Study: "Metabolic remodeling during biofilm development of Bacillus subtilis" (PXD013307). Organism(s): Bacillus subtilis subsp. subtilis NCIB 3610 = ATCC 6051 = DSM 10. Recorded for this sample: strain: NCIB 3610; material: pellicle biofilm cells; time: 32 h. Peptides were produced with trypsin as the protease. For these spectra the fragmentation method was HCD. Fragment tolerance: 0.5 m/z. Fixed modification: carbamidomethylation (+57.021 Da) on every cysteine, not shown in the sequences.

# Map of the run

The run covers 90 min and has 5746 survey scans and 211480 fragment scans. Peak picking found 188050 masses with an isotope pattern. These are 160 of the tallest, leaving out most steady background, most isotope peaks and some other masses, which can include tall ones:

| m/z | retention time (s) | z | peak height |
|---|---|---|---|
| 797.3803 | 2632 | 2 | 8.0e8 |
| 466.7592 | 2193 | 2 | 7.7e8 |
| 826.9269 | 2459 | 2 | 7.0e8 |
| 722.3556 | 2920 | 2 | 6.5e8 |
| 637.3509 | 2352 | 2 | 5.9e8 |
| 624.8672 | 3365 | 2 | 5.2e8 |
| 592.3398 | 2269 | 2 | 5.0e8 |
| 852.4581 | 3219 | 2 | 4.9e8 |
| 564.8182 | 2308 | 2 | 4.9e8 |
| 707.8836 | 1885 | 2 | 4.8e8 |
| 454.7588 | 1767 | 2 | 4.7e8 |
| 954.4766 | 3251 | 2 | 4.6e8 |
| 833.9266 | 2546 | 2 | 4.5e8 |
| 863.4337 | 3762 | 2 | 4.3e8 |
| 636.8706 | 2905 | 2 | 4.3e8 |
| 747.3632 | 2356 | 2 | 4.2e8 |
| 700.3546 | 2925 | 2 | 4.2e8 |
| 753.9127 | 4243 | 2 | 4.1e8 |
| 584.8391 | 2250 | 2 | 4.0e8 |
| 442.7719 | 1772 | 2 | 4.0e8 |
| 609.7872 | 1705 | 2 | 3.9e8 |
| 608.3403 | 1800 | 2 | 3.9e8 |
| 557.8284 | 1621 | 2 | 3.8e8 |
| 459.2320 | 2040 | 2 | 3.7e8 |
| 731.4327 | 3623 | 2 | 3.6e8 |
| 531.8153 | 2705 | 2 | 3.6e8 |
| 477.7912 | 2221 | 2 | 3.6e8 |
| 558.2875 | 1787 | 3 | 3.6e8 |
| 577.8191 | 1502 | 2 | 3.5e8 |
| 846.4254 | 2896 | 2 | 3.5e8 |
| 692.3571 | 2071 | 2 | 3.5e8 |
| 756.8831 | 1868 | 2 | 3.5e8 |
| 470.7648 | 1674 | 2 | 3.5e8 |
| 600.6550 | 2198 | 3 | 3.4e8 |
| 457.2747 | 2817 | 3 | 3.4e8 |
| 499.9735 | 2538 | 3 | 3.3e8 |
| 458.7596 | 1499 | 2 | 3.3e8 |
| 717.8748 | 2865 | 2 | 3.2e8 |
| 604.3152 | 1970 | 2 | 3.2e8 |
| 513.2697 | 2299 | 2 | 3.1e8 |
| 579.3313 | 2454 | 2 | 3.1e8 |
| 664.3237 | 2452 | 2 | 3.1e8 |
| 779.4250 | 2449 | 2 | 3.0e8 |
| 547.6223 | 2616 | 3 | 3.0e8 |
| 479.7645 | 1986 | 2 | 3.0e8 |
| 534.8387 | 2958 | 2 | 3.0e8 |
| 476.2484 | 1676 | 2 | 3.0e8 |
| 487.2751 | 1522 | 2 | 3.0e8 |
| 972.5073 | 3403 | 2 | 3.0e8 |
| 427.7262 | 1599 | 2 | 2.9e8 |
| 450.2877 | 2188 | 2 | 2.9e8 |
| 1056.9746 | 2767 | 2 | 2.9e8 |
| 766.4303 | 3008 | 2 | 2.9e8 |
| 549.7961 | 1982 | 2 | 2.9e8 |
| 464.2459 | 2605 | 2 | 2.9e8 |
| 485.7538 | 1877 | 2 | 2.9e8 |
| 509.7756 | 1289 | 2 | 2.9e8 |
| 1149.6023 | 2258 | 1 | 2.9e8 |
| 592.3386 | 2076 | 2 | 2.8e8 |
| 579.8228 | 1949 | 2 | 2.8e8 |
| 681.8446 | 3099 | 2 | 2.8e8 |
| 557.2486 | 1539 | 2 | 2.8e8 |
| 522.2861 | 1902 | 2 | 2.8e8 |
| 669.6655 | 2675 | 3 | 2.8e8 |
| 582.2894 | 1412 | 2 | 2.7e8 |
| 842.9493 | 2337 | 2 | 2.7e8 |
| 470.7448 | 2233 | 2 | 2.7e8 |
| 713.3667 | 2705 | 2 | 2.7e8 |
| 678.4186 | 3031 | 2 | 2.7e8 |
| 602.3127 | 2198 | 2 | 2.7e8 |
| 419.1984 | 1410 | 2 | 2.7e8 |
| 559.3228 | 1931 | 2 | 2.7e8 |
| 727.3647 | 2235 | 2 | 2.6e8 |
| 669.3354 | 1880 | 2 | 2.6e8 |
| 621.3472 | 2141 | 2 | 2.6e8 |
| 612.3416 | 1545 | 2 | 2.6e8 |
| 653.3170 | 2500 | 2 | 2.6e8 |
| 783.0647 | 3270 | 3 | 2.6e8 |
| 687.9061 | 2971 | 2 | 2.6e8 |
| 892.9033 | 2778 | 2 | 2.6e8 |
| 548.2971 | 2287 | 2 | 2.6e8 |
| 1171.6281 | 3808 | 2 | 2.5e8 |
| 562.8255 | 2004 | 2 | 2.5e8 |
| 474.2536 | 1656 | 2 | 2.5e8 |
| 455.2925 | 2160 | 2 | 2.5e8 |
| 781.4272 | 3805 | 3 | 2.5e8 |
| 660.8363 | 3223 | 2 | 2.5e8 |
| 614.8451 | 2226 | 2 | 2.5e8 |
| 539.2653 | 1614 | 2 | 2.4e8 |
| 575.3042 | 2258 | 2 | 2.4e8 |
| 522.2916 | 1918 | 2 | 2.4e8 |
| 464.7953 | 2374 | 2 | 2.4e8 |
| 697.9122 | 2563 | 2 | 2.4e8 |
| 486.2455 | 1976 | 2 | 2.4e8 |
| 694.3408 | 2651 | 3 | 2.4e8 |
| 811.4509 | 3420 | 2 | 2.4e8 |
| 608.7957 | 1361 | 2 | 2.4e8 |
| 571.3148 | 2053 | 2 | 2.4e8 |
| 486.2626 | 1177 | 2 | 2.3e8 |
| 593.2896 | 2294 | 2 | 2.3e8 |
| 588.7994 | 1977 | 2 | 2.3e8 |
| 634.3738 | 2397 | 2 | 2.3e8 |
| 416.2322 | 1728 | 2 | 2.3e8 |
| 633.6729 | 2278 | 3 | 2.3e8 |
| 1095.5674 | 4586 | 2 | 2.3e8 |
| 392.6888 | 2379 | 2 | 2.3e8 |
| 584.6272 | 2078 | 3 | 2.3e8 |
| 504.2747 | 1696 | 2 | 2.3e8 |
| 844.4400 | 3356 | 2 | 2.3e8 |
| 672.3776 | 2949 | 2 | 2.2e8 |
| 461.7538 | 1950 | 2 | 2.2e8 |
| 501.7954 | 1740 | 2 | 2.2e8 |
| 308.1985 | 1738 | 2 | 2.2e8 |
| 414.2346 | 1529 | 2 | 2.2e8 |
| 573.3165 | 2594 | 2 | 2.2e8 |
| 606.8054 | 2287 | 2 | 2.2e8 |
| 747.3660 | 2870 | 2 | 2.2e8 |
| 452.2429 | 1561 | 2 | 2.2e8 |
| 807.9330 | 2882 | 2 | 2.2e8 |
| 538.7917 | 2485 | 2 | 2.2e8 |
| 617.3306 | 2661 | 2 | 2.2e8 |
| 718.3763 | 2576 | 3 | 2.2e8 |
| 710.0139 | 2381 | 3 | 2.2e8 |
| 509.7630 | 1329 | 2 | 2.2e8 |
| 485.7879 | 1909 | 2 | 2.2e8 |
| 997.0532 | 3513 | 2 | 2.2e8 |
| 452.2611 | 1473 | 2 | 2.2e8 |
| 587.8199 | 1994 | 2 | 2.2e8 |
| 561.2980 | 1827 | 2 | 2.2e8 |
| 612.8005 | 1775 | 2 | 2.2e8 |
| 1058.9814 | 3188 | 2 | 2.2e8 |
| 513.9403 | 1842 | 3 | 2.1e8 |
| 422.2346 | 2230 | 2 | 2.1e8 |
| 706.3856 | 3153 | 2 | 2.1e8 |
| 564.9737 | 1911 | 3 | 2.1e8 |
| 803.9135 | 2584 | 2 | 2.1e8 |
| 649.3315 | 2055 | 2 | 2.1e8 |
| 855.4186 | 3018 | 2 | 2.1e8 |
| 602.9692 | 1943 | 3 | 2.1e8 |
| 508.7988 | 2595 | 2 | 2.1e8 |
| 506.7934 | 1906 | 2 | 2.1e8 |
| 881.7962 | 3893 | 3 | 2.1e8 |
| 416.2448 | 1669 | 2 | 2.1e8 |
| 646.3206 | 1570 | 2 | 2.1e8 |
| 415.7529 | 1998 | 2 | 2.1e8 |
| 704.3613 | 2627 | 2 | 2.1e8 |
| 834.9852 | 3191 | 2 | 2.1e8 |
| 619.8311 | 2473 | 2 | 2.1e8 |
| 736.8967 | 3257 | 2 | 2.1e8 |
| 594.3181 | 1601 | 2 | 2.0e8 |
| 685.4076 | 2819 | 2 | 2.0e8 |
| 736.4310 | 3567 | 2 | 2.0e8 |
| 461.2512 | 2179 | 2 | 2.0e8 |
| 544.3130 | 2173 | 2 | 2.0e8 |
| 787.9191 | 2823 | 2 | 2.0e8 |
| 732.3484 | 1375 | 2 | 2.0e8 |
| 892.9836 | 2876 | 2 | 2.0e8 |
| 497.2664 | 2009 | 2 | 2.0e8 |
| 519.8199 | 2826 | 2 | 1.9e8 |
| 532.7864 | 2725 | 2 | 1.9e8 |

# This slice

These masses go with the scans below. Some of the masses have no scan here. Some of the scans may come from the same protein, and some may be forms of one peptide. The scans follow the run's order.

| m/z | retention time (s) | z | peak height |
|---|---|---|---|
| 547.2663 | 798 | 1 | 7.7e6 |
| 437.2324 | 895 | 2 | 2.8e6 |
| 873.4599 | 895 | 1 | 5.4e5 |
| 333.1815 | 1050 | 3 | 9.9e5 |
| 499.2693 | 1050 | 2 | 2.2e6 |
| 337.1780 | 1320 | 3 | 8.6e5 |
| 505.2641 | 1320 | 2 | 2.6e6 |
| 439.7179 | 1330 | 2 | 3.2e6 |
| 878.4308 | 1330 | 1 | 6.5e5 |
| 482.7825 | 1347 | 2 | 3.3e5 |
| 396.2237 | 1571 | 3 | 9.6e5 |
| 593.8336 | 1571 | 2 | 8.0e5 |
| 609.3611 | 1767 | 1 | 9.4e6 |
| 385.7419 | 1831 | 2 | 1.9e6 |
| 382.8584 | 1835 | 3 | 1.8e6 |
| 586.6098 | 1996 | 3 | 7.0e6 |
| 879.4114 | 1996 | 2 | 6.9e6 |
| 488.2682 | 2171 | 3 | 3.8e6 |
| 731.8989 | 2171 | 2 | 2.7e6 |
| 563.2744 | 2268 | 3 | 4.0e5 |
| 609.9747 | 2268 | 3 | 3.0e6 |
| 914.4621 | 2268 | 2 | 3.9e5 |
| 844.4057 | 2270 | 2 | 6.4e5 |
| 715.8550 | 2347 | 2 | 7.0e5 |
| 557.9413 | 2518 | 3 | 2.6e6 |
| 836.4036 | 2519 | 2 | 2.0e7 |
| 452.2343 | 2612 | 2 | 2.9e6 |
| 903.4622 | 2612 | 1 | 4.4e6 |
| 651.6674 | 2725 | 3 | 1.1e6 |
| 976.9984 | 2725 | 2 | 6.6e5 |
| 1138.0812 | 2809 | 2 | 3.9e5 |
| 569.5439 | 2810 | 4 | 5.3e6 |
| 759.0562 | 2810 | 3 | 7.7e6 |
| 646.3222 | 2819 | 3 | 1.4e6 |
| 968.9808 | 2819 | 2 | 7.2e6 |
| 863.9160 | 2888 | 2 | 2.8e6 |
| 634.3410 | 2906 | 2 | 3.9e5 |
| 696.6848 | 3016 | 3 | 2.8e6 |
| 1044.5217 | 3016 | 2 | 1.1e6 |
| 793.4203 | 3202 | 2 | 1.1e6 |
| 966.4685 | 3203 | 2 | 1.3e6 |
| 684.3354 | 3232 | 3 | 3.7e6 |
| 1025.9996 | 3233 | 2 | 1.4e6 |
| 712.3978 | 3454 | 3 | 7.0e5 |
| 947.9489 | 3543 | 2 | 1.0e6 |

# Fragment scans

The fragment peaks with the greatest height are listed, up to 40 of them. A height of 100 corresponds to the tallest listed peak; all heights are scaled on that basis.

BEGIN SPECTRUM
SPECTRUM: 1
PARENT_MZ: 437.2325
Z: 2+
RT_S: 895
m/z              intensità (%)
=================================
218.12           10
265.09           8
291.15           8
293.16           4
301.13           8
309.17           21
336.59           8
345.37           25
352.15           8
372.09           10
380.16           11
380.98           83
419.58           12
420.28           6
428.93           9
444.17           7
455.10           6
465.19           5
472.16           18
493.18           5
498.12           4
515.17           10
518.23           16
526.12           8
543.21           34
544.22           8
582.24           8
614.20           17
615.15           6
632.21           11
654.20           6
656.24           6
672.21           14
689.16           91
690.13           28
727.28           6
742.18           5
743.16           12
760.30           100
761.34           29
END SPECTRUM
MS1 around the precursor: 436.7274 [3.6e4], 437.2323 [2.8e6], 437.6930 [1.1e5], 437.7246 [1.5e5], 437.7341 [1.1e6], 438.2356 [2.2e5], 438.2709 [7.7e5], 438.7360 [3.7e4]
Top candidate: LAGNHYAK, probability 99%
Protein: Uncharacterized protein YwrF (ywrF, O05220)
Peak annotations: 218.12 -> y2, 345.37 -> y6²⁺, 380.98 -> y3 or y7²⁺, 465.19 -> a5, 493.18 -> b5, 518.23 -> y4, 614.20 -> y5-H2O, 632.21 -> y5, 656.24 -> b6, 672.21 -> y6-NH3, 689.16 -> y6, 690.13 -> y6 13C, 727.28 -> b7, 760.30 -> y7, 761.34 -> y7 13C

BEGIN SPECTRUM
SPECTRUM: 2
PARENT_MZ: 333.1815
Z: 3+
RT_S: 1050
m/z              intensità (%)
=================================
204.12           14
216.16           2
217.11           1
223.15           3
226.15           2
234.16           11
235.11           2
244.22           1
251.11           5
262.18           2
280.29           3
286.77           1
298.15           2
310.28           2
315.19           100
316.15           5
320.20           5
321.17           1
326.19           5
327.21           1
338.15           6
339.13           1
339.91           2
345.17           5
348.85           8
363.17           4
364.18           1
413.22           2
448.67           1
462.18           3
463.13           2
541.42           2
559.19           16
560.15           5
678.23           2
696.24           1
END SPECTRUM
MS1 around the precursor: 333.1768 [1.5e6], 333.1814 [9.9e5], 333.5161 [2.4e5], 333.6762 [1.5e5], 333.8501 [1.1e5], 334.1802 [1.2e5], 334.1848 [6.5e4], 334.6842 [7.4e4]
Top candidate: TSLHPVESK, probability 99%
Protein: Uncharacterized protein YwrF (ywrF, O05220)
Peak annotations: 234.16 -> y2, 280.29 -> y5²⁺, 345.17 -> y3-H2O, 348.85 -> y6²⁺, 363.17 -> y3, 364.18 -> y3 13C, 462.18 -> y4, 559.19 -> y5, 560.15 -> y5 13C

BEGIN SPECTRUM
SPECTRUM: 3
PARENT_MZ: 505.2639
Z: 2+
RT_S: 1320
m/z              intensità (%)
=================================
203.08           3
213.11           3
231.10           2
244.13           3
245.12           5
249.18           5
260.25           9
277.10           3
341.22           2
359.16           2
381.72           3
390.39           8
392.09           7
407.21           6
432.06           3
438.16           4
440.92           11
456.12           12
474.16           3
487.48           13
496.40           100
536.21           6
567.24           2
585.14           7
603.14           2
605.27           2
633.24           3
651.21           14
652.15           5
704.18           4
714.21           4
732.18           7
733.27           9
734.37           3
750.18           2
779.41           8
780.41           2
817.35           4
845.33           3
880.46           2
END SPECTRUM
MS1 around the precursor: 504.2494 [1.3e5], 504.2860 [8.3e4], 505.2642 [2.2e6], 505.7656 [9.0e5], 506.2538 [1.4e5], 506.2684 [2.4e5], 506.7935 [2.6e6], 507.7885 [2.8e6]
Top candidate: ETKDEFLK, probability 99%
Protein: Regulatory protein RapK (rapK, O34930)
Peak annotations: 203.08 -> a2, 213.11 -> b2-H2O, 231.10 -> b2, 260.25 -> y2, 341.22 -> b3-H2O, 359.16 -> b3, 390.39 -> y6²⁺, 407.21 -> y3, 440.92 -> y7²⁺, 456.12 -> b4-H2O, 474.16 -> b4, 496.40 -> prec-H2O²⁺, 536.21 -> y4, 585.14 -> b5-H2O, 603.14 -> b5, 633.24 -> y5-H2O, 651.21 -> y5, 652.15 -> y5 13C, 732.18 -> b6-H2O, 733.27 -> b6-NH3, 734.37 -> b6-NH3 13C, 750.18 -> b6, 779.41 -> y6, 780.41 -> y6 13C, 845.33 -> b7-H2O, 880.46 -> y7

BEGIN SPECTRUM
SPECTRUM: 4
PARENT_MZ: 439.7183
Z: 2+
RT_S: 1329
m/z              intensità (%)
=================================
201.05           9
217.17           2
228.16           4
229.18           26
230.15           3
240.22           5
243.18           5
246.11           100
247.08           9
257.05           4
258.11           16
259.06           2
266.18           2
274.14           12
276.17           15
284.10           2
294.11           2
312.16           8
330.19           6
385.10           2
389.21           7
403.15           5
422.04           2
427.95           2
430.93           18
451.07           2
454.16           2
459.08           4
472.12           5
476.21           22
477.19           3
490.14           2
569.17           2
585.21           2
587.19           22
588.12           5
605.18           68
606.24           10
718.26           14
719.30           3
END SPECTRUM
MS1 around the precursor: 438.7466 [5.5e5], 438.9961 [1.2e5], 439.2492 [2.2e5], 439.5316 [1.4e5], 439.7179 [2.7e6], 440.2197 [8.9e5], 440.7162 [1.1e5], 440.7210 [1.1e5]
Top candidate: CIESLEK, probability 99%
Protein: Regulatory protein RapK (rapK, O34930)
Peak annotations: 246.11 -> a2, 257.05 -> b2-NH3, 258.11 -> y2-H2O, 274.14 -> b2, 276.17 -> y2, 385.10 -> b3-H2O, 389.21 -> y3, 403.15 -> b3, 430.93 -> prec-H2O²⁺, 472.12 -> b4-H2O, 476.21 -> y4, 477.19 -> y4 13C, 490.14 -> b4, 585.21 -> b5-H2O, 587.19 -> y5-H2O, 588.12 -> y5-H2O 13C, 605.18 -> y5, 606.24 -> y5 13C, 718.26 -> y6, 719.30 -> y6 13C

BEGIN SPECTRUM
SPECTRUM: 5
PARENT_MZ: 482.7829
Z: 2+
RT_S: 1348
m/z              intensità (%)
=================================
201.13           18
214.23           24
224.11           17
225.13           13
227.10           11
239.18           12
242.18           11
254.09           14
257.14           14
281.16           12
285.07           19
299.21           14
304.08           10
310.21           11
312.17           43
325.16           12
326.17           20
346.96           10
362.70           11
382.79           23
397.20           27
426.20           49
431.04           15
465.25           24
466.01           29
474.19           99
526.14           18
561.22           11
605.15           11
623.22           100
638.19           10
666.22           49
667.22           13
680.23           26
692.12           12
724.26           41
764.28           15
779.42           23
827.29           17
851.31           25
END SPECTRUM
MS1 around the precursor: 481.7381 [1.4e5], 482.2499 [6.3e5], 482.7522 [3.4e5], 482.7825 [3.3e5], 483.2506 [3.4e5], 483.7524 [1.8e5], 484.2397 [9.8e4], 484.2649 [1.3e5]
Top candidate: NAISIYKR, probability 50%
Protein: Regulatory protein RapK (rapK, O34930), if the peptide is right
Peak annotations: 281.16 -> b3-H2O, 285.07 -> y2-H2O, 299.21 -> b3, 426.20 -> y7²⁺, 466.01 -> y3, 666.22 -> y5, 667.22 -> y5 13C, 779.42 -> y6

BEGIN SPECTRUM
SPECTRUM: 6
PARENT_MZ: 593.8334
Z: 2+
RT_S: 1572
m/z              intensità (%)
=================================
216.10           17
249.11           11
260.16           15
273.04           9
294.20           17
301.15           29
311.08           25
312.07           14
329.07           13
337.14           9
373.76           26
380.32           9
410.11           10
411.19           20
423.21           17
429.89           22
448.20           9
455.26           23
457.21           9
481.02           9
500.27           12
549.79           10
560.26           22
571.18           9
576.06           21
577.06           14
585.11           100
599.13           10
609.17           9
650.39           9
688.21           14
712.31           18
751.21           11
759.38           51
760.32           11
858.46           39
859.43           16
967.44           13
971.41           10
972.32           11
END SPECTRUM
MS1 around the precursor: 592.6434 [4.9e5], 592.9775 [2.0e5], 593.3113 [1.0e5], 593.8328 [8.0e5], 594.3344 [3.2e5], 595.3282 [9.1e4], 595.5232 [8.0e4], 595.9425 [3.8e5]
Top candidate: QSIVAQHYIK, probability 99%
Protein: Regulatory protein RapK (rapK, O34930)
Peak annotations: 216.10 -> b2, 260.16 -> y2, 301.15 -> a3, 311.08 -> b3-H2O, 329.07 -> b3, 380.32 -> y6²⁺, 410.11 -> b4-H2O, 411.19 -> b4-NH3, 423.21 -> y3, 429.89 -> y7²⁺, 560.26 -> y4, 585.11 -> prec-H2O²⁺, 688.21 -> y5, 759.38 -> y6, 760.32 -> y6 13C, 858.46 -> y7, 859.43 -> y7 13C, 971.41 -> y8

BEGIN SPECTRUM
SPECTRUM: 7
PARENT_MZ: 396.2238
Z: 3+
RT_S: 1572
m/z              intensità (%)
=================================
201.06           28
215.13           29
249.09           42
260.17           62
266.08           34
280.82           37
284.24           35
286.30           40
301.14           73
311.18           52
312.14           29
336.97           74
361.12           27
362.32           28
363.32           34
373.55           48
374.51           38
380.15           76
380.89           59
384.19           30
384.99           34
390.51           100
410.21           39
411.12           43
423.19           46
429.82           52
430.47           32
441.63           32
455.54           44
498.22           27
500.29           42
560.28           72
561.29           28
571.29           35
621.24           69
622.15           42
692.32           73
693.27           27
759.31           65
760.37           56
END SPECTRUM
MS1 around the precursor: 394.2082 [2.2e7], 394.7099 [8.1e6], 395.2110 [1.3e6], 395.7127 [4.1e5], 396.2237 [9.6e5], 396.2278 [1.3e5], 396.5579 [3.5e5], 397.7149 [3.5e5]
The same neutral mass as scan 6, at another charge and at about the same time. Shared peaks include that scan's y2, y3, y4, y6, y6²⁺ and y7²⁺.
Top candidate: QSIVAQHYIK, probability 99%
Protein: Regulatory protein RapK (rapK, O34930)
Peak annotations: 260.17 -> y2, 301.14 -> a3, 380.15 -> y6²⁺, 390.51 -> prec-H2O³⁺, 423.19 -> y3, 429.82 -> y7²⁺, 560.28 -> y4, 561.29 -> y4 13C, 759.31 -> y6

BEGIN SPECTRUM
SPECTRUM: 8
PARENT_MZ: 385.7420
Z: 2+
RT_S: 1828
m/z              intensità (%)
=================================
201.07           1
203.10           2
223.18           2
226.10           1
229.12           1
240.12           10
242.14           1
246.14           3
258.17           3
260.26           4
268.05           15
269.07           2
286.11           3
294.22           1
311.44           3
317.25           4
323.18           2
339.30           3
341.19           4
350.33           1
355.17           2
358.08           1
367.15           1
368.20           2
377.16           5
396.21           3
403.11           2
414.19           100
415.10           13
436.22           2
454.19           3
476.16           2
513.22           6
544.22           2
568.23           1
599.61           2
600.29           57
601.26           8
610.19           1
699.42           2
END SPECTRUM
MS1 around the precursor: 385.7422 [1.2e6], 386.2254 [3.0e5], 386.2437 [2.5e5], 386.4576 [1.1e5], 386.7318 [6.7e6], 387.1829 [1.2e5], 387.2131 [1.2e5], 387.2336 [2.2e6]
Top candidate: AVSVPGIK, probability 99%
Protein: Uncharacterized protein YwrF (ywrF, O05220)
Peak annotations: 240.12 -> b3-H2O, 258.17 -> b3, 260.26 -> y2, 317.25 -> y3, 339.30 -> b4-H2O, 396.21 -> y4-H2O, 414.19 -> y4, 415.10 -> y4 13C, 454.19 -> b5, 513.22 -> y5, 600.29 -> y6, 601.26 -> y6 13C, 699.42 -> y7

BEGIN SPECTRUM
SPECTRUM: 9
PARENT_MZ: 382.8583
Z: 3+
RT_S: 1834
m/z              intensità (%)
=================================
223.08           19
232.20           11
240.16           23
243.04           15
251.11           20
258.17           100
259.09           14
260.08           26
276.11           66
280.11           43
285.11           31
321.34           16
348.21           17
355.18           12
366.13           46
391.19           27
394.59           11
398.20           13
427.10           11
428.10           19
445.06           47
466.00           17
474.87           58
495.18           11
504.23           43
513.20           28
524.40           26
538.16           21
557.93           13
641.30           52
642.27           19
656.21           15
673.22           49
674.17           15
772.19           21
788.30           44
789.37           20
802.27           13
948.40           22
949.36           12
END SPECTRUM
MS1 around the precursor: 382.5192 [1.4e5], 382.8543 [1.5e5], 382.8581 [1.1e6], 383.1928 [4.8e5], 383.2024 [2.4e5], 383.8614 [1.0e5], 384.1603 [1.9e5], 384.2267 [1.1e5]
Top candidate: VVCFHLDEK, probability 99%
Protein: Uncharacterized protein YwrF (ywrF, O05220)
Peak annotations: 276.11 -> y2, 321.34 -> y5²⁺, 391.19 -> y3, 394.59 -> y6²⁺, 474.87 -> y7²⁺, 504.23 -> y4, 524.40 -> y8²⁺, 641.30 -> y5, 642.27 -> y5 13C, 788.30 -> y6, 789.37 -> y6 13C, 948.40 -> y7, 949.36 -> y7 13C

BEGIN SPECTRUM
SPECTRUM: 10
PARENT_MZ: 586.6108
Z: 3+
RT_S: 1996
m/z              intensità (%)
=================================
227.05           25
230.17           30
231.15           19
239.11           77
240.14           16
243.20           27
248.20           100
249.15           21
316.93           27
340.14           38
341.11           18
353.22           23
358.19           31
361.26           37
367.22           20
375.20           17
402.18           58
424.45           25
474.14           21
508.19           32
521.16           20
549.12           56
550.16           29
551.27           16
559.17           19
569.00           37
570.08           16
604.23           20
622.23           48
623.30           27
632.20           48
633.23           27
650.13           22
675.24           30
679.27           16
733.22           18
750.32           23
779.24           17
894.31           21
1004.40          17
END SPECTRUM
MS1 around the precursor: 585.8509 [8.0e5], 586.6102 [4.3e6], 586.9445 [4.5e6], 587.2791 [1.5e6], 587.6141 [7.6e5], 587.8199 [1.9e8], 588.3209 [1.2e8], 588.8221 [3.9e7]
Top candidate: HTYFTEDNQNFITK, probability 99%
Protein: Regulatory protein RapK (rapK, O34930)
Peak annotations: 239.11 -> b2, 248.20 -> y2, 361.26 -> y3, 402.18 -> b3, 508.19 -> y4, 521.16 -> a4, 549.12 -> b4, 569.00 -> b9²⁺, 604.23 -> y5-H2O, 622.23 -> y5, 632.20 -> b5-H2O, 650.13 -> b5, 679.27 -> y11²⁺, 733.22 -> y6-NH3, 750.32 -> y6, 779.24 -> b6, 894.31 -> b7

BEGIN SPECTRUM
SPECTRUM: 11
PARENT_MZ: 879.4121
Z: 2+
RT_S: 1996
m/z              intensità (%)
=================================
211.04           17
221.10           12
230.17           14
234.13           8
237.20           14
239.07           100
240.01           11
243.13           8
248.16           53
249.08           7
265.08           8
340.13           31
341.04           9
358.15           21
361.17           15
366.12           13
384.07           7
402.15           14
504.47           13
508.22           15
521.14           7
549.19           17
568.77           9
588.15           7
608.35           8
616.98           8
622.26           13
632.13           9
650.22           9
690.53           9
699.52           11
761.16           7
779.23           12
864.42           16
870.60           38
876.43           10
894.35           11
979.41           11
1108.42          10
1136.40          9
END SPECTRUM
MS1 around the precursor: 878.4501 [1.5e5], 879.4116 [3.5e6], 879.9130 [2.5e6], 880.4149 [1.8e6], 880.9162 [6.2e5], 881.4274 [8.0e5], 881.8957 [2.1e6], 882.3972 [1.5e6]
Same neutral mass as scan 10, at another charge and at about the same time. Recurring here: that scan's b5, b6, b7, b9²⁺, y2, y3, y4 and y5.
Top candidate: HTYFTEDNQNFITK, probability 99%
Protein: Regulatory protein RapK (rapK, O34930)
Peak annotations: 211.04 -> a2, 221.10 -> b2-H2O, 230.17 -> y2-H2O, 239.07 -> b2, 248.16 -> y2, 361.17 -> y3, 384.07 -> b3-H2O, 402.15 -> b3, 508.22 -> y4, 521.14 -> a4, 549.19 -> b4, 568.77 -> b9²⁺, 622.26 -> y5, 632.13 -> b5-H2O, 650.22 -> b5, 761.16 -> b6-H2O, 779.23 -> b6, 864.42 -> y7, 870.60 -> prec-H2O²⁺, 894.35 -> b7, 979.41 -> y8, 1108.42 -> y9, 1136.40 -> b9

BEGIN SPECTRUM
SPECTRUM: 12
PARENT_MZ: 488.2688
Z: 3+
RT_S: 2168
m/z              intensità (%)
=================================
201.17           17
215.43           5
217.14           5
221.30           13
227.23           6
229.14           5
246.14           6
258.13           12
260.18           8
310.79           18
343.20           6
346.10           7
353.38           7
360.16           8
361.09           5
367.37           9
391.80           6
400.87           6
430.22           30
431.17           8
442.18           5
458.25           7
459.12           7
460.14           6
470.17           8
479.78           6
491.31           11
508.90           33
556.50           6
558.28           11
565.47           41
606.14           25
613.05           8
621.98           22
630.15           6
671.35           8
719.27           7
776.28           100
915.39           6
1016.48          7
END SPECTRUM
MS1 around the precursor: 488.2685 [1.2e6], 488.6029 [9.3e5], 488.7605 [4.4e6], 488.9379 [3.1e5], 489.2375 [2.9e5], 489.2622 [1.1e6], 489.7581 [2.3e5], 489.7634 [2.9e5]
Top candidate: GYILTDELKPASR, probability 99%
Protein: Uncharacterized protein YwrF (ywrF, O05220)
Peak annotations: 391.80 -> y7-H2O²⁺, 400.87 -> y7²⁺, 430.22 -> y4, 431.17 -> y4 13C, 458.25 -> y8²⁺, 508.90 -> y9²⁺, 558.28 -> y5, 565.47 -> y10²⁺, 621.98 -> y11²⁺, 671.35 -> y6, 915.39 -> y8, 1016.48 -> y9

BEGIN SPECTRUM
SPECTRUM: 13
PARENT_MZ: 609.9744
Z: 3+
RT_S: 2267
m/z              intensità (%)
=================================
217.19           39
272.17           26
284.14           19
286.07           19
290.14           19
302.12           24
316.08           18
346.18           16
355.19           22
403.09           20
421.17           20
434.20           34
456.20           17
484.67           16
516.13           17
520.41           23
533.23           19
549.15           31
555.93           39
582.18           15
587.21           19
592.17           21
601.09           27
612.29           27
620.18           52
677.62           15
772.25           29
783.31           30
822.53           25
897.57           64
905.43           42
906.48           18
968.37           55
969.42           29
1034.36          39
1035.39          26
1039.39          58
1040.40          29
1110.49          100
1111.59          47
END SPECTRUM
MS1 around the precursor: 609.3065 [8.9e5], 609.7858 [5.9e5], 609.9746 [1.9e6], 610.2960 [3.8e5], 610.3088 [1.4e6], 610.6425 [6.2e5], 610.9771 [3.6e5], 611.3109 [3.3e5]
Top candidate: LATSTMIAAANYADMKR, probability 99%
Protein: Regulatory protein RapK (rapK, O34930)
Peak annotations: 286.07 -> b3, 355.19 -> b4-H2O, 434.20 -> y3, 456.20 -> b5-H2O, 484.67 -> y8²⁺, 520.41 -> y9²⁺, 549.15 -> y4, 555.93 -> y10²⁺, 587.21 -> b6-H2O, 612.29 -> y11²⁺, 620.18 -> y5, 677.62 -> y12²⁺, 772.25 -> y14²⁺, 783.31 -> y6, 822.53 -> y15²⁺, 968.37 -> y8, 969.42 -> y8 13C, 1039.39 -> y9, 1040.40 -> y9 13C, 1110.49 -> y10, 1111.59 -> y10 13C

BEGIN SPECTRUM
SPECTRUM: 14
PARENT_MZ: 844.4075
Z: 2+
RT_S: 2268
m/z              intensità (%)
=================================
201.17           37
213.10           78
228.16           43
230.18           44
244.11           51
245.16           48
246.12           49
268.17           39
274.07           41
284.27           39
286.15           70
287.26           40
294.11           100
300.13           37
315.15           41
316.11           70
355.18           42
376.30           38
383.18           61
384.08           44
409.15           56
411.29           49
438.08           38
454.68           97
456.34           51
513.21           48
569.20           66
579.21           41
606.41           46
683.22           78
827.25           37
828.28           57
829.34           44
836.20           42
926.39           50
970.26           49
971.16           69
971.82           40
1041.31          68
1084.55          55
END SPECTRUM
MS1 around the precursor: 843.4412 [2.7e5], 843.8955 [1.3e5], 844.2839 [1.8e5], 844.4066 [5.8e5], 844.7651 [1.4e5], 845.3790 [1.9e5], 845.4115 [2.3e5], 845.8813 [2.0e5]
Compared with scan 13, the neutral mass is about 140.10 Da lighter. Recurring here: scan 13's b3. Shifted by that mass: scan 13's y3 to 294.11 (y2 here), y4 to 409.15 (y3 here), y8 to 828.28 (y7 here), y10 to 970.26 (y9 here).
Top candidate: LATSTMIAAANYADM(ox)K, probability 90%
Protein: Regulatory protein RapK (rapK, O34930)
Peak annotations: 268.17 -> b3-H2O, 286.15 -> b3, 294.11 -> y2, 355.18 -> b4-H2O, 409.15 -> y3, 828.28 -> y7, 970.26 -> y9

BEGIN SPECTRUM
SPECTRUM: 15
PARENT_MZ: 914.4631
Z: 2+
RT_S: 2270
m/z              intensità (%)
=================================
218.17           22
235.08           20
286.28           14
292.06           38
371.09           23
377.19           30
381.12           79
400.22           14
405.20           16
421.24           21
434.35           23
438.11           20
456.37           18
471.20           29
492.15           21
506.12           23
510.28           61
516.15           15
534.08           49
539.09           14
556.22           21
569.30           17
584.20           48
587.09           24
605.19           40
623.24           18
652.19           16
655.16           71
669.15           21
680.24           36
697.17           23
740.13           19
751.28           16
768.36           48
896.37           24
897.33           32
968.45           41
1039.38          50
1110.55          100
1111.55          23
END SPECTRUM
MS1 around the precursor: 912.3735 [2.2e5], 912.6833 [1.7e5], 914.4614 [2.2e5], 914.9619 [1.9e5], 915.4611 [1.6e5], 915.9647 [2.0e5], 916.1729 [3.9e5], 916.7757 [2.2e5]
The same neutral mass as scan 13, at another charge and at about the same time. Recurring here: scan 13's y3, y8, y9 and y10.
Top candidate: LATSTMIAAANYADMKR, probability 90%
Protein: Regulatory protein RapK (rapK, O34930)
Peak annotations: 286.28 -> b3 or y2-NH3, 434.35 -> y3, 456.37 -> b5-H2O, 587.09 -> b6-H2O, 605.19 -> b6, 897.33 -> y7, 968.45 -> y8, 1039.38 -> y9, 1110.55 -> y10, 1111.55 -> y10 13C

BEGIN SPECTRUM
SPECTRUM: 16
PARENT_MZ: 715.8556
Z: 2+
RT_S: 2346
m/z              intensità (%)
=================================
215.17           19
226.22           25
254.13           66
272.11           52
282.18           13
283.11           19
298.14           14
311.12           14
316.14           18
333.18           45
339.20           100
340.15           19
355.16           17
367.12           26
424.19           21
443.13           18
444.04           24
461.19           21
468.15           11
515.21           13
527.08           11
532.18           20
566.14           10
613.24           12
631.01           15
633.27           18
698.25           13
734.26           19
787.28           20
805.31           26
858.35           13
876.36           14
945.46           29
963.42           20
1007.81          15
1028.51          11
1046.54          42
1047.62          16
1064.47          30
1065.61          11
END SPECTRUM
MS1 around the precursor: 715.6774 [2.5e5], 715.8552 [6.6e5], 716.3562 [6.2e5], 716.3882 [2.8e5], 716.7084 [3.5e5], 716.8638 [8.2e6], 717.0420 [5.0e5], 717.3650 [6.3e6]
Top candidate: M(ox)YIFQADQLSAK, probability 85%
Protein: Uncharacterized protein YwrF (ywrF, O05220)
Peak annotations: 283.11 -> a2, 311.12 -> b2, 424.19 -> b3

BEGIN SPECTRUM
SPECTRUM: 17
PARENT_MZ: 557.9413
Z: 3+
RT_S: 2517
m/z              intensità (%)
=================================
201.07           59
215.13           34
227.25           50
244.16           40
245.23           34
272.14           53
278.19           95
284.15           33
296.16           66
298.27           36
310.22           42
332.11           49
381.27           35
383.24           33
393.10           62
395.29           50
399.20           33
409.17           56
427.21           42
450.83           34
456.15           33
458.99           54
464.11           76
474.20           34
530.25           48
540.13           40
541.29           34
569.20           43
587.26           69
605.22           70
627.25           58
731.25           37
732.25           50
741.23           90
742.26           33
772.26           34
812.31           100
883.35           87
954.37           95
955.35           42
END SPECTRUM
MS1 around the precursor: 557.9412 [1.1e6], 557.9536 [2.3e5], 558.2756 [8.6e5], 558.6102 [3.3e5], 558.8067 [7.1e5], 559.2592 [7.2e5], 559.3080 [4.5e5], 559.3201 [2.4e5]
Against scan 14, the neutral mass is about 16.00 Da lighter. Shifted by that mass: that scan's y2 to 278.19, y3 to 393.10, y7 to 812.31, y9 to 954.37.
Top candidate: LATSTMIAAANYADMK, probability 99%
Protein: Regulatory protein RapK (rapK, O34930)
Peak annotations: 278.19 -> y2, 393.10 -> y3, 395.29 -> b8²⁺, 464.11 -> y4, 474.20 -> b5, 587.26 -> b6-H2O, 605.22 -> b6, 627.25 -> y5, 741.23 -> y6, 742.26 -> y6 13C, 812.31 -> y7, 883.35 -> y8, 954.37 -> y9, 955.35 -> y9 13C

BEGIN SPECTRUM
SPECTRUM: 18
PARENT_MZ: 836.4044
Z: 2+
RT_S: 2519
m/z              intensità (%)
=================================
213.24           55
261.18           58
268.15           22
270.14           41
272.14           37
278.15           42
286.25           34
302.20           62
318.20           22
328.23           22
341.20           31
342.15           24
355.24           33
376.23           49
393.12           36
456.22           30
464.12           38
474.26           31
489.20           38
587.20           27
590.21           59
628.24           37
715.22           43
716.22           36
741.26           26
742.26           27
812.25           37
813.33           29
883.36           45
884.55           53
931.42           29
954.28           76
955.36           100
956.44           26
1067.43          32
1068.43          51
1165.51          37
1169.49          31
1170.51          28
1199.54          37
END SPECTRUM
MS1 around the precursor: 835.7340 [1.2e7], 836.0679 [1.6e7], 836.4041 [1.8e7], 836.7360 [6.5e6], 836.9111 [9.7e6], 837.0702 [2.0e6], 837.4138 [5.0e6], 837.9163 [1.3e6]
Same neutral mass as scan 17, at another charge and at about the same time. Shared peaks include scan 17's b5, y2, y3, y4, y6, y7, y8 and y9.
Top candidate: LATSTMIAAANYADMK, probability 90%
Protein: Regulatory protein RapK (rapK, O34930)
Peak annotations: 268.15 -> b3-H2O, 278.15 -> y2, 286.25 -> b3, 393.12 -> y3, 456.22 -> b5-H2O, 464.12 -> y4, 474.26 -> b5, 587.20 -> b6-H2O, 741.26 -> y6, 812.25 -> y7, 883.36 -> y8, 931.42 -> b10, 954.28 -> y9, 1067.43 -> y10

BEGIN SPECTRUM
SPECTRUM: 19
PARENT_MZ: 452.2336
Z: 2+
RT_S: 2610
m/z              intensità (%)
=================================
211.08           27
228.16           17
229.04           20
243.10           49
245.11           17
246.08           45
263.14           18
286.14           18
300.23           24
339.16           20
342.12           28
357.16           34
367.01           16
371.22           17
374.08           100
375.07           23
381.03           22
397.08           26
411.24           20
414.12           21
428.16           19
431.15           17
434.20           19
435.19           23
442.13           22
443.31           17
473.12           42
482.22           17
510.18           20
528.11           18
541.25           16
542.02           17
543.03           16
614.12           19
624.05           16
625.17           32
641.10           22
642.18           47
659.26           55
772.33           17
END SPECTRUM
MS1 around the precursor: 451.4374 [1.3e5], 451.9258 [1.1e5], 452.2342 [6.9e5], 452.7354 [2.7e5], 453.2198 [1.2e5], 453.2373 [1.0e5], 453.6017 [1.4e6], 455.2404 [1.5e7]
Top candidate: MNQVEGIL, probability 99%
Protein: Regulatory protein RapK (rapK, O34930)
Peak annotations: 228.16 -> b2-H2O or y2-NH3, 229.04 -> b2-NH3, 245.11 -> y2, 246.08 -> b2, 357.16 -> b3-NH3, 374.08 -> b3, 375.07 -> b3 13C, 431.15 -> y4, 473.12 -> b4, 642.18 -> b6-NH3, 659.26 -> b6, 772.33 -> b7 or y7

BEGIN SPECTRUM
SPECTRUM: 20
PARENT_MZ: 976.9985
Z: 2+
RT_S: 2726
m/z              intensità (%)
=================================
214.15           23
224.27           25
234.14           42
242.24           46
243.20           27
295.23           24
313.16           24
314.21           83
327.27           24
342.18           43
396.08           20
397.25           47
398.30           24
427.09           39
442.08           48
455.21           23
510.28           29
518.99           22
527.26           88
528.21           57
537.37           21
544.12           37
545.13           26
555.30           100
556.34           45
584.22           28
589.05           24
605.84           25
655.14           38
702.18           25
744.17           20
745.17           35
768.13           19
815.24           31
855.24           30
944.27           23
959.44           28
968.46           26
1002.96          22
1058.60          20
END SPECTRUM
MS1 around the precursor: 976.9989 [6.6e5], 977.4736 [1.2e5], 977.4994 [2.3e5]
Top candidate: KLAEIPDEIEAAEFYSK, probability 99%
Protein: Regulatory protein RapK (rapK, O34930)
Peak annotations: 214.15 -> a2, 224.27 -> b2-H2O, 234.14 -> y2, 242.24 -> b2, 295.23 -> b3-H2O, 313.16 -> b3, 397.25 -> y3, 442.08 -> b4, 527.26 -> a5 or y4-NH3, 537.37 -> b5-H2O, 544.12 -> y4, 555.30 -> b5, 556.34 -> b5 13C, 744.17 -> y6, 815.24 -> y7, 944.27 -> y8

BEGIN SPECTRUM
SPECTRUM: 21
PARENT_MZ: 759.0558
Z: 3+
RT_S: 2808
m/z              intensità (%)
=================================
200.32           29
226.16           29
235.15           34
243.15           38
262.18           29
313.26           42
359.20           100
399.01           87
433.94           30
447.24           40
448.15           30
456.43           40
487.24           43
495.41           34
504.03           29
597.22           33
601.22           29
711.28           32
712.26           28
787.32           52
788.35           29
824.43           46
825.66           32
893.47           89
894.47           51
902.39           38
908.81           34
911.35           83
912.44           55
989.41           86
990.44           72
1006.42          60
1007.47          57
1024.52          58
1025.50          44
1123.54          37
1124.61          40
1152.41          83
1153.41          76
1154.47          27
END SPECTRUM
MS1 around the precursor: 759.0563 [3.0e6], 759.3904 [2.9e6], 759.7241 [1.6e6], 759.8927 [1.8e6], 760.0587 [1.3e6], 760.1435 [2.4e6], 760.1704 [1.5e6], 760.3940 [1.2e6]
Top candidate: AQLFHNLSIVYSDWNKPDK, probability 99%
Protein: Regulatory protein RapK (rapK, O34930)
Peak annotations: 262.18 -> y2, 313.26 -> b3, 359.20 -> y3, 456.43 -> b8²⁺, 487.24 -> y4, 495.41 -> y8²⁺, 504.03 -> b9-H2O²⁺, 597.22 -> b5, 601.22 -> y5, 711.28 -> b6, 787.32 -> y6, 788.35 -> y6 13C, 824.43 -> b7, 893.47 -> b8-H2O, 894.47 -> b8-H2O 13C, 902.39 -> y7, 908.81 -> y15²⁺, 911.35 -> b8, 912.44 -> b8 13C, 989.41 -> y8, 1024.52 -> b9, 1025.50 -> b9 13C, 1123.54 -> b10, 1152.41 -> y9, 1153.41 -> y9 13C

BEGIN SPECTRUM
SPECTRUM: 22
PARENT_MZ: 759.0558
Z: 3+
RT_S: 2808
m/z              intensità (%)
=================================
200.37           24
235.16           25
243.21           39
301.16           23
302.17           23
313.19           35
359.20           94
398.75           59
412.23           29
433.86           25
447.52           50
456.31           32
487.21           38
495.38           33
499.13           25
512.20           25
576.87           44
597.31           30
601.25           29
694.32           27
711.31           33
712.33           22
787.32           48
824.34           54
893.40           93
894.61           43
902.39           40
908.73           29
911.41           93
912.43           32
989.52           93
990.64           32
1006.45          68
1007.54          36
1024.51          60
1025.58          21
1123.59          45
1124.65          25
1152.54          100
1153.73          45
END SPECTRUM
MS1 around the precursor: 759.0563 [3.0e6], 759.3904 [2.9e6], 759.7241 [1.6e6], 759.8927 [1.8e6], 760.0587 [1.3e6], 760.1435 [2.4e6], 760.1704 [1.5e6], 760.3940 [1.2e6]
Same precursor as scan 21 and at about the same time. Shared peaks include that scan's y4, y5, y6, y7, y8, y8²⁺, y9 and y15²⁺.
Top candidate: AQLFHNLSIVYSDWNKPDK, probability 99%
Protein: Regulatory protein RapK (rapK, O34930)
Peak annotations: 301.16 -> y5²⁺, 313.19 -> b3, 359.20 -> y3, 456.31 -> b8²⁺, 487.21 -> y4, 495.38 -> y8²⁺, 576.87 -> y9²⁺, 597.31 -> b5, 601.25 -> y5, 694.32 -> b6-NH3, 711.31 -> b6, 787.32 -> y6, 824.34 -> b7, 893.40 -> b8-H2O, 902.39 -> y7, 908.73 -> y15²⁺, 911.41 -> b8, 912.43 -> b8 13C, 989.52 -> y8, 990.64 -> y8 13C, 1024.51 -> b9, 1025.58 -> b9 13C, 1123.59 -> b10, 1124.65 -> b10 13C, 1152.54 -> y9, 1153.73 -> y9 13C

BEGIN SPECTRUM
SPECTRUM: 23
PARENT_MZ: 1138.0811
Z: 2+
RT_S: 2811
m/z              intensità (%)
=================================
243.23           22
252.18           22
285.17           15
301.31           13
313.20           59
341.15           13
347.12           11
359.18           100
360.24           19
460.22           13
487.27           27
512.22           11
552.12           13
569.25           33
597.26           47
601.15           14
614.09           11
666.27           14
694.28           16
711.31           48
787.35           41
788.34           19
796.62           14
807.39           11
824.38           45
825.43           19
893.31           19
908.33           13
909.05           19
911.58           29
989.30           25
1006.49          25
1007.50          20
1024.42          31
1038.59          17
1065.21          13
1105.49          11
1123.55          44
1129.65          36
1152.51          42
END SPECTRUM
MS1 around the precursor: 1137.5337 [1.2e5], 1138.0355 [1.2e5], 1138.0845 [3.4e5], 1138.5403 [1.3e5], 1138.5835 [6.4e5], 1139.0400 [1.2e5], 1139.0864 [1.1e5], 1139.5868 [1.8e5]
Same neutral mass as scan 21, at another charge and at about the same time. Recurring here: that scan's b10, y3, y4, y5, y6, y8, y9 and y15²⁺.
Top candidate: AQLFHNLSIVYSDWNKPDK, probability 99%
Protein: Regulatory protein RapK (rapK, O34930)
Peak annotations: 285.17 -> a3, 313.20 -> b3, 341.15 -> y3-H2O, 359.18 -> y3, 360.24 -> y3 13C, 460.22 -> b4, 487.27 -> y4, 569.25 -> a5, 597.26 -> b5, 601.15 -> y5, 694.28 -> b6-NH3, 711.31 -> b6, 787.35 -> y6, 788.34 -> y6 13C, 807.39 -> b7-NH3, 824.38 -> b7, 825.43 -> b7 13C, 908.33 -> y15²⁺, 911.58 -> b8, 989.30 -> y8, 1006.49 -> b9-H2O, 1024.42 -> b9, 1038.59 -> y17²⁺, 1065.21 -> b18²⁺, 1105.49 -> b10-H2O, 1123.55 -> b10, 1152.51 -> y9

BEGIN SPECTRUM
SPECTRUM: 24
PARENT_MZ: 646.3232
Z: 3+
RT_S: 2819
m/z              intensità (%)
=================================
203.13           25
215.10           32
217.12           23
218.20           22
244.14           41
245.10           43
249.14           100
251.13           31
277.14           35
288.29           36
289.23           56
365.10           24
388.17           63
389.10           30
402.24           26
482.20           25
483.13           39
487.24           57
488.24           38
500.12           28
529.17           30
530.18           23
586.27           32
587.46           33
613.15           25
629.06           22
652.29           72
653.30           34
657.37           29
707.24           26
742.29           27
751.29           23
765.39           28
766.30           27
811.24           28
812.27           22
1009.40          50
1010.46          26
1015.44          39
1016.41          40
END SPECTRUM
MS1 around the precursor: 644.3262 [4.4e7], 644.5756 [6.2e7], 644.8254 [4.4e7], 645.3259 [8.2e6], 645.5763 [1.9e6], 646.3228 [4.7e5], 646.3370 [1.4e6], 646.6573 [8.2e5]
Top candidate: QQNELESVDELSYIAAK, probability 99%
Protein: Regulatory protein RapK (rapK, O34930)
Peak annotations: 289.23 -> y3, 402.24 -> y4, 482.20 -> b4-H2O, 483.13 -> b4-NH3, 500.12 -> b4, 613.15 -> b5, 652.29 -> y6, 653.30 -> y6 13C, 742.29 -> b6, 765.39 -> y7, 811.24 -> b7-H2O, 1009.40 -> y9, 1010.46 -> y9 13C

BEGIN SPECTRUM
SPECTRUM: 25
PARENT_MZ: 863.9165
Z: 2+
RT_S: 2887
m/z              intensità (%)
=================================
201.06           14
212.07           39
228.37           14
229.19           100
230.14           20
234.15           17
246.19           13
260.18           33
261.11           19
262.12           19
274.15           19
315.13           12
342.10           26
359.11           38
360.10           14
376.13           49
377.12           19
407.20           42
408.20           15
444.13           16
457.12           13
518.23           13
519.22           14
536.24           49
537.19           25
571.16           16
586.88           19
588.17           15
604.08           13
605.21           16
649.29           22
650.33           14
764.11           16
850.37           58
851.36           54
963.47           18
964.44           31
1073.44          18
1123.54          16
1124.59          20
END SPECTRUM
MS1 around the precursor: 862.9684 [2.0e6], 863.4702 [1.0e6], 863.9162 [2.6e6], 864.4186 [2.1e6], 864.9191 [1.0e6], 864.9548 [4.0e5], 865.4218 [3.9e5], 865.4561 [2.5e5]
Top candidate: NNFNNCISNIEFLK, probability 99%
Protein: Regulatory protein RapK (rapK, O34930)
Peak annotations: 201.06 -> a2, 212.07 -> b2-NH3, 229.19 -> b2, 260.18 -> y2, 359.11 -> b3-NH3, 376.13 -> b3, 407.20 -> y3, 408.20 -> y3 13C, 518.23 -> y4-H2O, 519.22 -> y4-NH3, 536.24 -> y4, 604.08 -> b5, 649.29 -> y5, 764.11 -> b6, 850.37 -> y7, 963.47 -> y8, 964.44 -> b8, 1123.54 -> y9

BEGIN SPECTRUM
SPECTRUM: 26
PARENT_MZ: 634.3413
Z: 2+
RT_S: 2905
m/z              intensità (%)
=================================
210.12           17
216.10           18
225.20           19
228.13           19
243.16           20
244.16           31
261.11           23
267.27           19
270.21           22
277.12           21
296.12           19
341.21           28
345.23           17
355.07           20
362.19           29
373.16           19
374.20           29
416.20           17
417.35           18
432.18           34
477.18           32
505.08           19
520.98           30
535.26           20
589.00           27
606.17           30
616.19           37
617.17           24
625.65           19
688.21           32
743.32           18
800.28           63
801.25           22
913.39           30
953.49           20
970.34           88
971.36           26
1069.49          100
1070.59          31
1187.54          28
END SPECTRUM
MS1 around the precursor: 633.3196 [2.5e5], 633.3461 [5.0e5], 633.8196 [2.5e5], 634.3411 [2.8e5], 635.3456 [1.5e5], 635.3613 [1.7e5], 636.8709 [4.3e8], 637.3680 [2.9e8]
Top candidate: not identified

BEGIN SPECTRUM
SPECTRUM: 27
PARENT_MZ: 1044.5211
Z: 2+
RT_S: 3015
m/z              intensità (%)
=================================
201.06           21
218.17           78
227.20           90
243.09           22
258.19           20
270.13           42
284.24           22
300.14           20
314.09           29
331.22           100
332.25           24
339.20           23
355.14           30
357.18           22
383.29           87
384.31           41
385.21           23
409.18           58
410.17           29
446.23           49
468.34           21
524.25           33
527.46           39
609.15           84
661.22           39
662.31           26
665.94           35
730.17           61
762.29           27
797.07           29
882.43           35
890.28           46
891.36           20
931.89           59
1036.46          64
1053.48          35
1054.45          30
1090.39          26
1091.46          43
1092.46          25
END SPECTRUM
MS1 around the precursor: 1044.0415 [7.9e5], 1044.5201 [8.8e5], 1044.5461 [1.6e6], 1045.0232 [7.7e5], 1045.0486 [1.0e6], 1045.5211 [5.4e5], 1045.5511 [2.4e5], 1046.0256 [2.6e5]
Top candidate: RFEEAEQYYLEAIDIAK, probability 99%
Protein: Regulatory protein RapK (rapK, O34930)
Peak annotations: 201.06 -> y2-NH3, 218.17 -> y2, 331.22 -> y3, 446.23 -> y4, 527.46 -> b8²⁺, 762.29 -> b6, 890.28 -> b7, 891.36 -> b7 13C, 1053.48 -> b8

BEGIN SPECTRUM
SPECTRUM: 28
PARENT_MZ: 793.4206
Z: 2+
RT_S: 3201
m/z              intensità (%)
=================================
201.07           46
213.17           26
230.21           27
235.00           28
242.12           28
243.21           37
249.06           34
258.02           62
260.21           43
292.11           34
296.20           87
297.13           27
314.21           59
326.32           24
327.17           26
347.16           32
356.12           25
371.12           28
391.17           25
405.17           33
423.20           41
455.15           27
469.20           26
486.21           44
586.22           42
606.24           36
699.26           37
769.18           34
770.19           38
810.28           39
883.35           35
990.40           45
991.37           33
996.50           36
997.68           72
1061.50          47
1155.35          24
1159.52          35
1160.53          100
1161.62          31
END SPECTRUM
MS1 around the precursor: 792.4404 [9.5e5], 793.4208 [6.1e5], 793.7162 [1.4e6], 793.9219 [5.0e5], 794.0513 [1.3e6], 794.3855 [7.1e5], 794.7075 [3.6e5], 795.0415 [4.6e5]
Top candidate: ISILYNLYCGELK, probability 99%
Protein: Regulatory protein RapK (rapK, O34930)
Peak annotations: 201.07 -> b2, 242.12 -> y2-H2O, 260.21 -> y2, 296.20 -> b3-H2O, 314.21 -> b3, 371.12 -> y3-H2O, 606.24 -> y5, 769.18 -> y6, 996.50 -> y8, 1159.52 -> y9

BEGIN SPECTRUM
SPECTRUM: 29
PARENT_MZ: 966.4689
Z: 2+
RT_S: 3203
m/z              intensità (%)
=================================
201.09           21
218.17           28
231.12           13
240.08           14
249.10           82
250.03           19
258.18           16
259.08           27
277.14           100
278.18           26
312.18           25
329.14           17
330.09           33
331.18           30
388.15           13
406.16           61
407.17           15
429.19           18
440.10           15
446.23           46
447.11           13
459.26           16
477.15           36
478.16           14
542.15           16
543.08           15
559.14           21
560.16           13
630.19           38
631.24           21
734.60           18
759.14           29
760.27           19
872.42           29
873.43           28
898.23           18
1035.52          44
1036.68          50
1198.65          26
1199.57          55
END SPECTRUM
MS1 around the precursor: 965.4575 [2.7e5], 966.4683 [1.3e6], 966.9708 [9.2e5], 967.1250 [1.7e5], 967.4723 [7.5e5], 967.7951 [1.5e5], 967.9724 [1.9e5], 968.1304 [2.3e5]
Top candidate: FEEAEQYYLEAIDIAK, probability 99%
Protein: Regulatory protein RapK (rapK, O34930)
Peak annotations: 201.09 -> y2-NH3, 218.17 -> y2, 249.10 -> a2, 259.08 -> b2-H2O, 277.14 -> b2, 388.15 -> b3-H2O, 406.16 -> b3, 407.17 -> b3 13C, 429.19 -> y4-NH3, 446.23 -> y4, 447.11 -> y4 13C, 459.26 -> b4-H2O, 477.15 -> b4, 478.16 -> b4 13C, 559.14 -> y5, 630.19 -> y6, 759.14 -> y7, 872.42 -> y8, 1035.52 -> y9, 1198.65 -> y10

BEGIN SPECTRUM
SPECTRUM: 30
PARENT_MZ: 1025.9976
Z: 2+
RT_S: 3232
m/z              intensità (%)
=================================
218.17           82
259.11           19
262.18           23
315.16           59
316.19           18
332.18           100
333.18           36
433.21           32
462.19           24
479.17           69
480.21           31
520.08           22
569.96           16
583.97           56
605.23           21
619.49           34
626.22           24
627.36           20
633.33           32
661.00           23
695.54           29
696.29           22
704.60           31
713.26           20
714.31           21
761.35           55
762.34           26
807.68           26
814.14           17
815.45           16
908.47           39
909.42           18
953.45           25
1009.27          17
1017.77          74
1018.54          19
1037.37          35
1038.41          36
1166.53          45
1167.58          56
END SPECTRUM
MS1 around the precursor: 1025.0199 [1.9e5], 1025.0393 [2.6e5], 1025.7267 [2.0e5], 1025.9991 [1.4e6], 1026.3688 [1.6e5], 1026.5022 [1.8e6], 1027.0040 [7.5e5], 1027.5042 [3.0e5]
Top candidate: RFESIGAFEEATSFFNAK, probability 99%
Protein: Regulatory protein RapK (rapK, O34930)
Peak annotations: 218.17 -> y2, 315.16 -> y3-NH3, 332.18 -> y3, 433.21 -> b3, 462.19 -> y4-NH3, 479.17 -> y4, 583.97 -> b10²⁺, 619.49 -> b11²⁺, 626.22 -> y5, 633.33 -> b5, 713.26 -> y6, 761.35 -> b7, 762.34 -> b7 13C, 908.47 -> b8, 909.42 -> b8 13C, 1037.37 -> b9, 1166.53 -> b10

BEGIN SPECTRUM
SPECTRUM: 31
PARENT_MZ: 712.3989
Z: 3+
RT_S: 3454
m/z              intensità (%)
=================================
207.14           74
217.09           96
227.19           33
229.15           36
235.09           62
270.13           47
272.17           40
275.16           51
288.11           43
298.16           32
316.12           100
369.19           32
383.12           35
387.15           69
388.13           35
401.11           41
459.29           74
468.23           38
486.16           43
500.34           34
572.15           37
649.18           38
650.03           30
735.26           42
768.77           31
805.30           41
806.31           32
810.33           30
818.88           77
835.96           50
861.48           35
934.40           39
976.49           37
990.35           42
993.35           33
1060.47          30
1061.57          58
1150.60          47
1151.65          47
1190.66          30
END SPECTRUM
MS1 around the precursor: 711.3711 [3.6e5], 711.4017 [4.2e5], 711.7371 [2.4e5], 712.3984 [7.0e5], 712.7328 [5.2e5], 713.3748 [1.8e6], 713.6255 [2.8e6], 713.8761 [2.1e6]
Top candidate: IASEVVATTLNDWYIAIKK, probability 99%
Protein: Regulatory protein RapK (rapK, O34930)
Peak annotations: 272.17 -> b3, 275.16 -> y2, 401.11 -> b4, 459.29 -> y4, 500.34 -> b5, 572.15 -> y5, 735.26 -> y6, 768.77 -> y13²⁺, 818.88 -> y14²⁺, 976.49 -> y17²⁺, 1150.60 -> y9

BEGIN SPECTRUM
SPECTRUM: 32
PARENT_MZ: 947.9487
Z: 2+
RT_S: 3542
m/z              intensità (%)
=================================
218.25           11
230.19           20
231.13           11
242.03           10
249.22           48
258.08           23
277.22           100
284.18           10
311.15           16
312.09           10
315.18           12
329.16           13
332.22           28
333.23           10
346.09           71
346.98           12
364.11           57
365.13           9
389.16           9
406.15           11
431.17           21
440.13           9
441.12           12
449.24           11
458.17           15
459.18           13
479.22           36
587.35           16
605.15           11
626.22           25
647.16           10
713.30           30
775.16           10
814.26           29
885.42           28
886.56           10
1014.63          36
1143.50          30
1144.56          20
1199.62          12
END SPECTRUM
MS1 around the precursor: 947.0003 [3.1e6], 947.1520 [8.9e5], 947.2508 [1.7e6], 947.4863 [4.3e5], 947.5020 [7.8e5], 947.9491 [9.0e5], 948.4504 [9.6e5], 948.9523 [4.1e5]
Relative to scan 30, the neutral mass is about 156.10 Da lighter. Shared peaks include that scan's y2, y3, y4, y5 and y6. Moved by the same mass: scan 30's b3 to 277.22 (b2 here), b7 to 605.15 (b6 here).
Top candidate: FESIGAFEEATSFFNAK, probability 99%
Protein: Regulatory protein RapK (rapK, O34930)
Peak annotations: 218.25 -> y2, 249.22 -> a2, 277.22 -> b2, 315.18 -> y3-NH3, 332.22 -> y3, 346.09 -> b3-H2O, 364.11 -> b3, 365.13 -> b3 13C, 449.24 -> a4, 479.22 -> y4, 587.35 -> b6-H2O, 605.15 -> b6, 626.22 -> y5, 713.30 -> y6, 814.26 -> y7, 885.42 -> y8, 886.56 -> y8 13C, 1014.63 -> y9, 1143.50 -> y10, 1144.56 -> y10 13C

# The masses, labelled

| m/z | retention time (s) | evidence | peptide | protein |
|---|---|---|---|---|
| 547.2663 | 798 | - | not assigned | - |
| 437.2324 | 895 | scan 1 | LAGNHYAK | ywrF |
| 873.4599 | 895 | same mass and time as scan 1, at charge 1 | LAGNHYAK | ywrF |
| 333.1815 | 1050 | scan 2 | TSLHPVESK | ywrF |
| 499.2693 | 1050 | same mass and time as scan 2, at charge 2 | TSLHPVESK | ywrF |
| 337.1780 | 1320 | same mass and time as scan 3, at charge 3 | ETKDEFLK | rapK |
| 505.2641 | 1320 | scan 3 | ETKDEFLK | rapK |
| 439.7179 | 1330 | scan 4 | CIESLEK | rapK |
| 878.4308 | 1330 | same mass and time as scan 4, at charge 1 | CIESLEK | rapK |
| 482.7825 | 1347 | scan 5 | NAISIYKR (uncertain) | rapK, if the peptide is right |
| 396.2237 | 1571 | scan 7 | QSIVAQHYIK | rapK |
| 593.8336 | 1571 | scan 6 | QSIVAQHYIK | rapK |
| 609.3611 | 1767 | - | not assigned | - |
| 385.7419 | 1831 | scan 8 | AVSVPGIK | ywrF |
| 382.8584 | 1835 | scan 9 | VVCFHLDEK | ywrF |
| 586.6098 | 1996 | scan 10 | HTYFTEDNQNFITK | rapK |
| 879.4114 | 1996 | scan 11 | HTYFTEDNQNFITK | rapK |
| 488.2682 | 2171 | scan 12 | GYILTDELKPASR | ywrF |
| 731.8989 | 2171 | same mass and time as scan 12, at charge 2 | GYILTDELKPASR | ywrF |
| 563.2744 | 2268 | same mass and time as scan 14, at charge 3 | LATSTMIAAANYADM(ox)K | rapK |
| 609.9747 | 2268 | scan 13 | LATSTMIAAANYADMKR | rapK |
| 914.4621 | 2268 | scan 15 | LATSTMIAAANYADMKR | rapK |
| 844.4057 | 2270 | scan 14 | LATSTMIAAANYADM(ox)K | rapK |
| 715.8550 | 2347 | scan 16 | M(ox)YIFQADQLSAK | ywrF |
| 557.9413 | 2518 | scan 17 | LATSTMIAAANYADMK | rapK |
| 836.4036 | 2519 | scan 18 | LATSTMIAAANYADMK | rapK |
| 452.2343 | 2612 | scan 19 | MNQVEGIL | rapK |
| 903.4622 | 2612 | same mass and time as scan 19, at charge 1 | MNQVEGIL | rapK |
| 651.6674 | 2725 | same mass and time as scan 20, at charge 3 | KLAEIPDEIEAAEFYSK | rapK |
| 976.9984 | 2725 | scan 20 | KLAEIPDEIEAAEFYSK | rapK |
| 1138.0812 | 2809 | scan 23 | AQLFHNLSIVYSDWNKPDK | rapK |
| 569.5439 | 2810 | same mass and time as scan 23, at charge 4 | AQLFHNLSIVYSDWNKPDK | rapK |
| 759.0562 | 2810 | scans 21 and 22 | AQLFHNLSIVYSDWNKPDK | rapK |
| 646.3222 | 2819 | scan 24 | QQNELESVDELSYIAAK | rapK |
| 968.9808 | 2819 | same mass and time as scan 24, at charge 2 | QQNELESVDELSYIAAK | rapK |
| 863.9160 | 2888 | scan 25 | NNFNNCISNIEFLK | rapK |
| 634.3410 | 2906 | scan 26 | not assigned | - |
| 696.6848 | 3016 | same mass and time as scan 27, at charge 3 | RFEEAEQYYLEAIDIAK | rapK |
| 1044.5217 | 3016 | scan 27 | RFEEAEQYYLEAIDIAK | rapK |
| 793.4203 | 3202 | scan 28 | ISILYNLYCGELK | rapK |
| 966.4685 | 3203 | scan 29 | FEEAEQYYLEAIDIAK | rapK |
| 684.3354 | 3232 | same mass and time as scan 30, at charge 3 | RFESIGAFEEATSFFNAK | rapK |
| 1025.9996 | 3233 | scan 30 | RFESIGAFEEATSFFNAK | rapK |
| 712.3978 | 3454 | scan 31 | IASEVVATTLNDWYIAIKK | rapK |
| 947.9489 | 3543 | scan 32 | FESIGAFEEATSFFNAK | rapK |

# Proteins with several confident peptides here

- Scans 1, 2, 8, 9, 12 and 16: 6 peptides of Uncharacterized protein YwrF (ywrF, O05220). These scans cover residues 1-12, 111-127, 159-167 and 174-194 of its 205 residues.
- Scans 3, 4, 6, 7, 10, 11, 13, 14, 15, 17, 18, 19, 20, 21, 22, 23, 24, 25, 27, 28, 29, 30, 31 and 32: 17 peptides of Regulatory protein RapK (rapK, O34930). These scans cover residues 4-22, 74-87, 123-139, 149-158, 174-240, 296-357 and 364-371 of its 371 residues. Scan 5 may belong here too.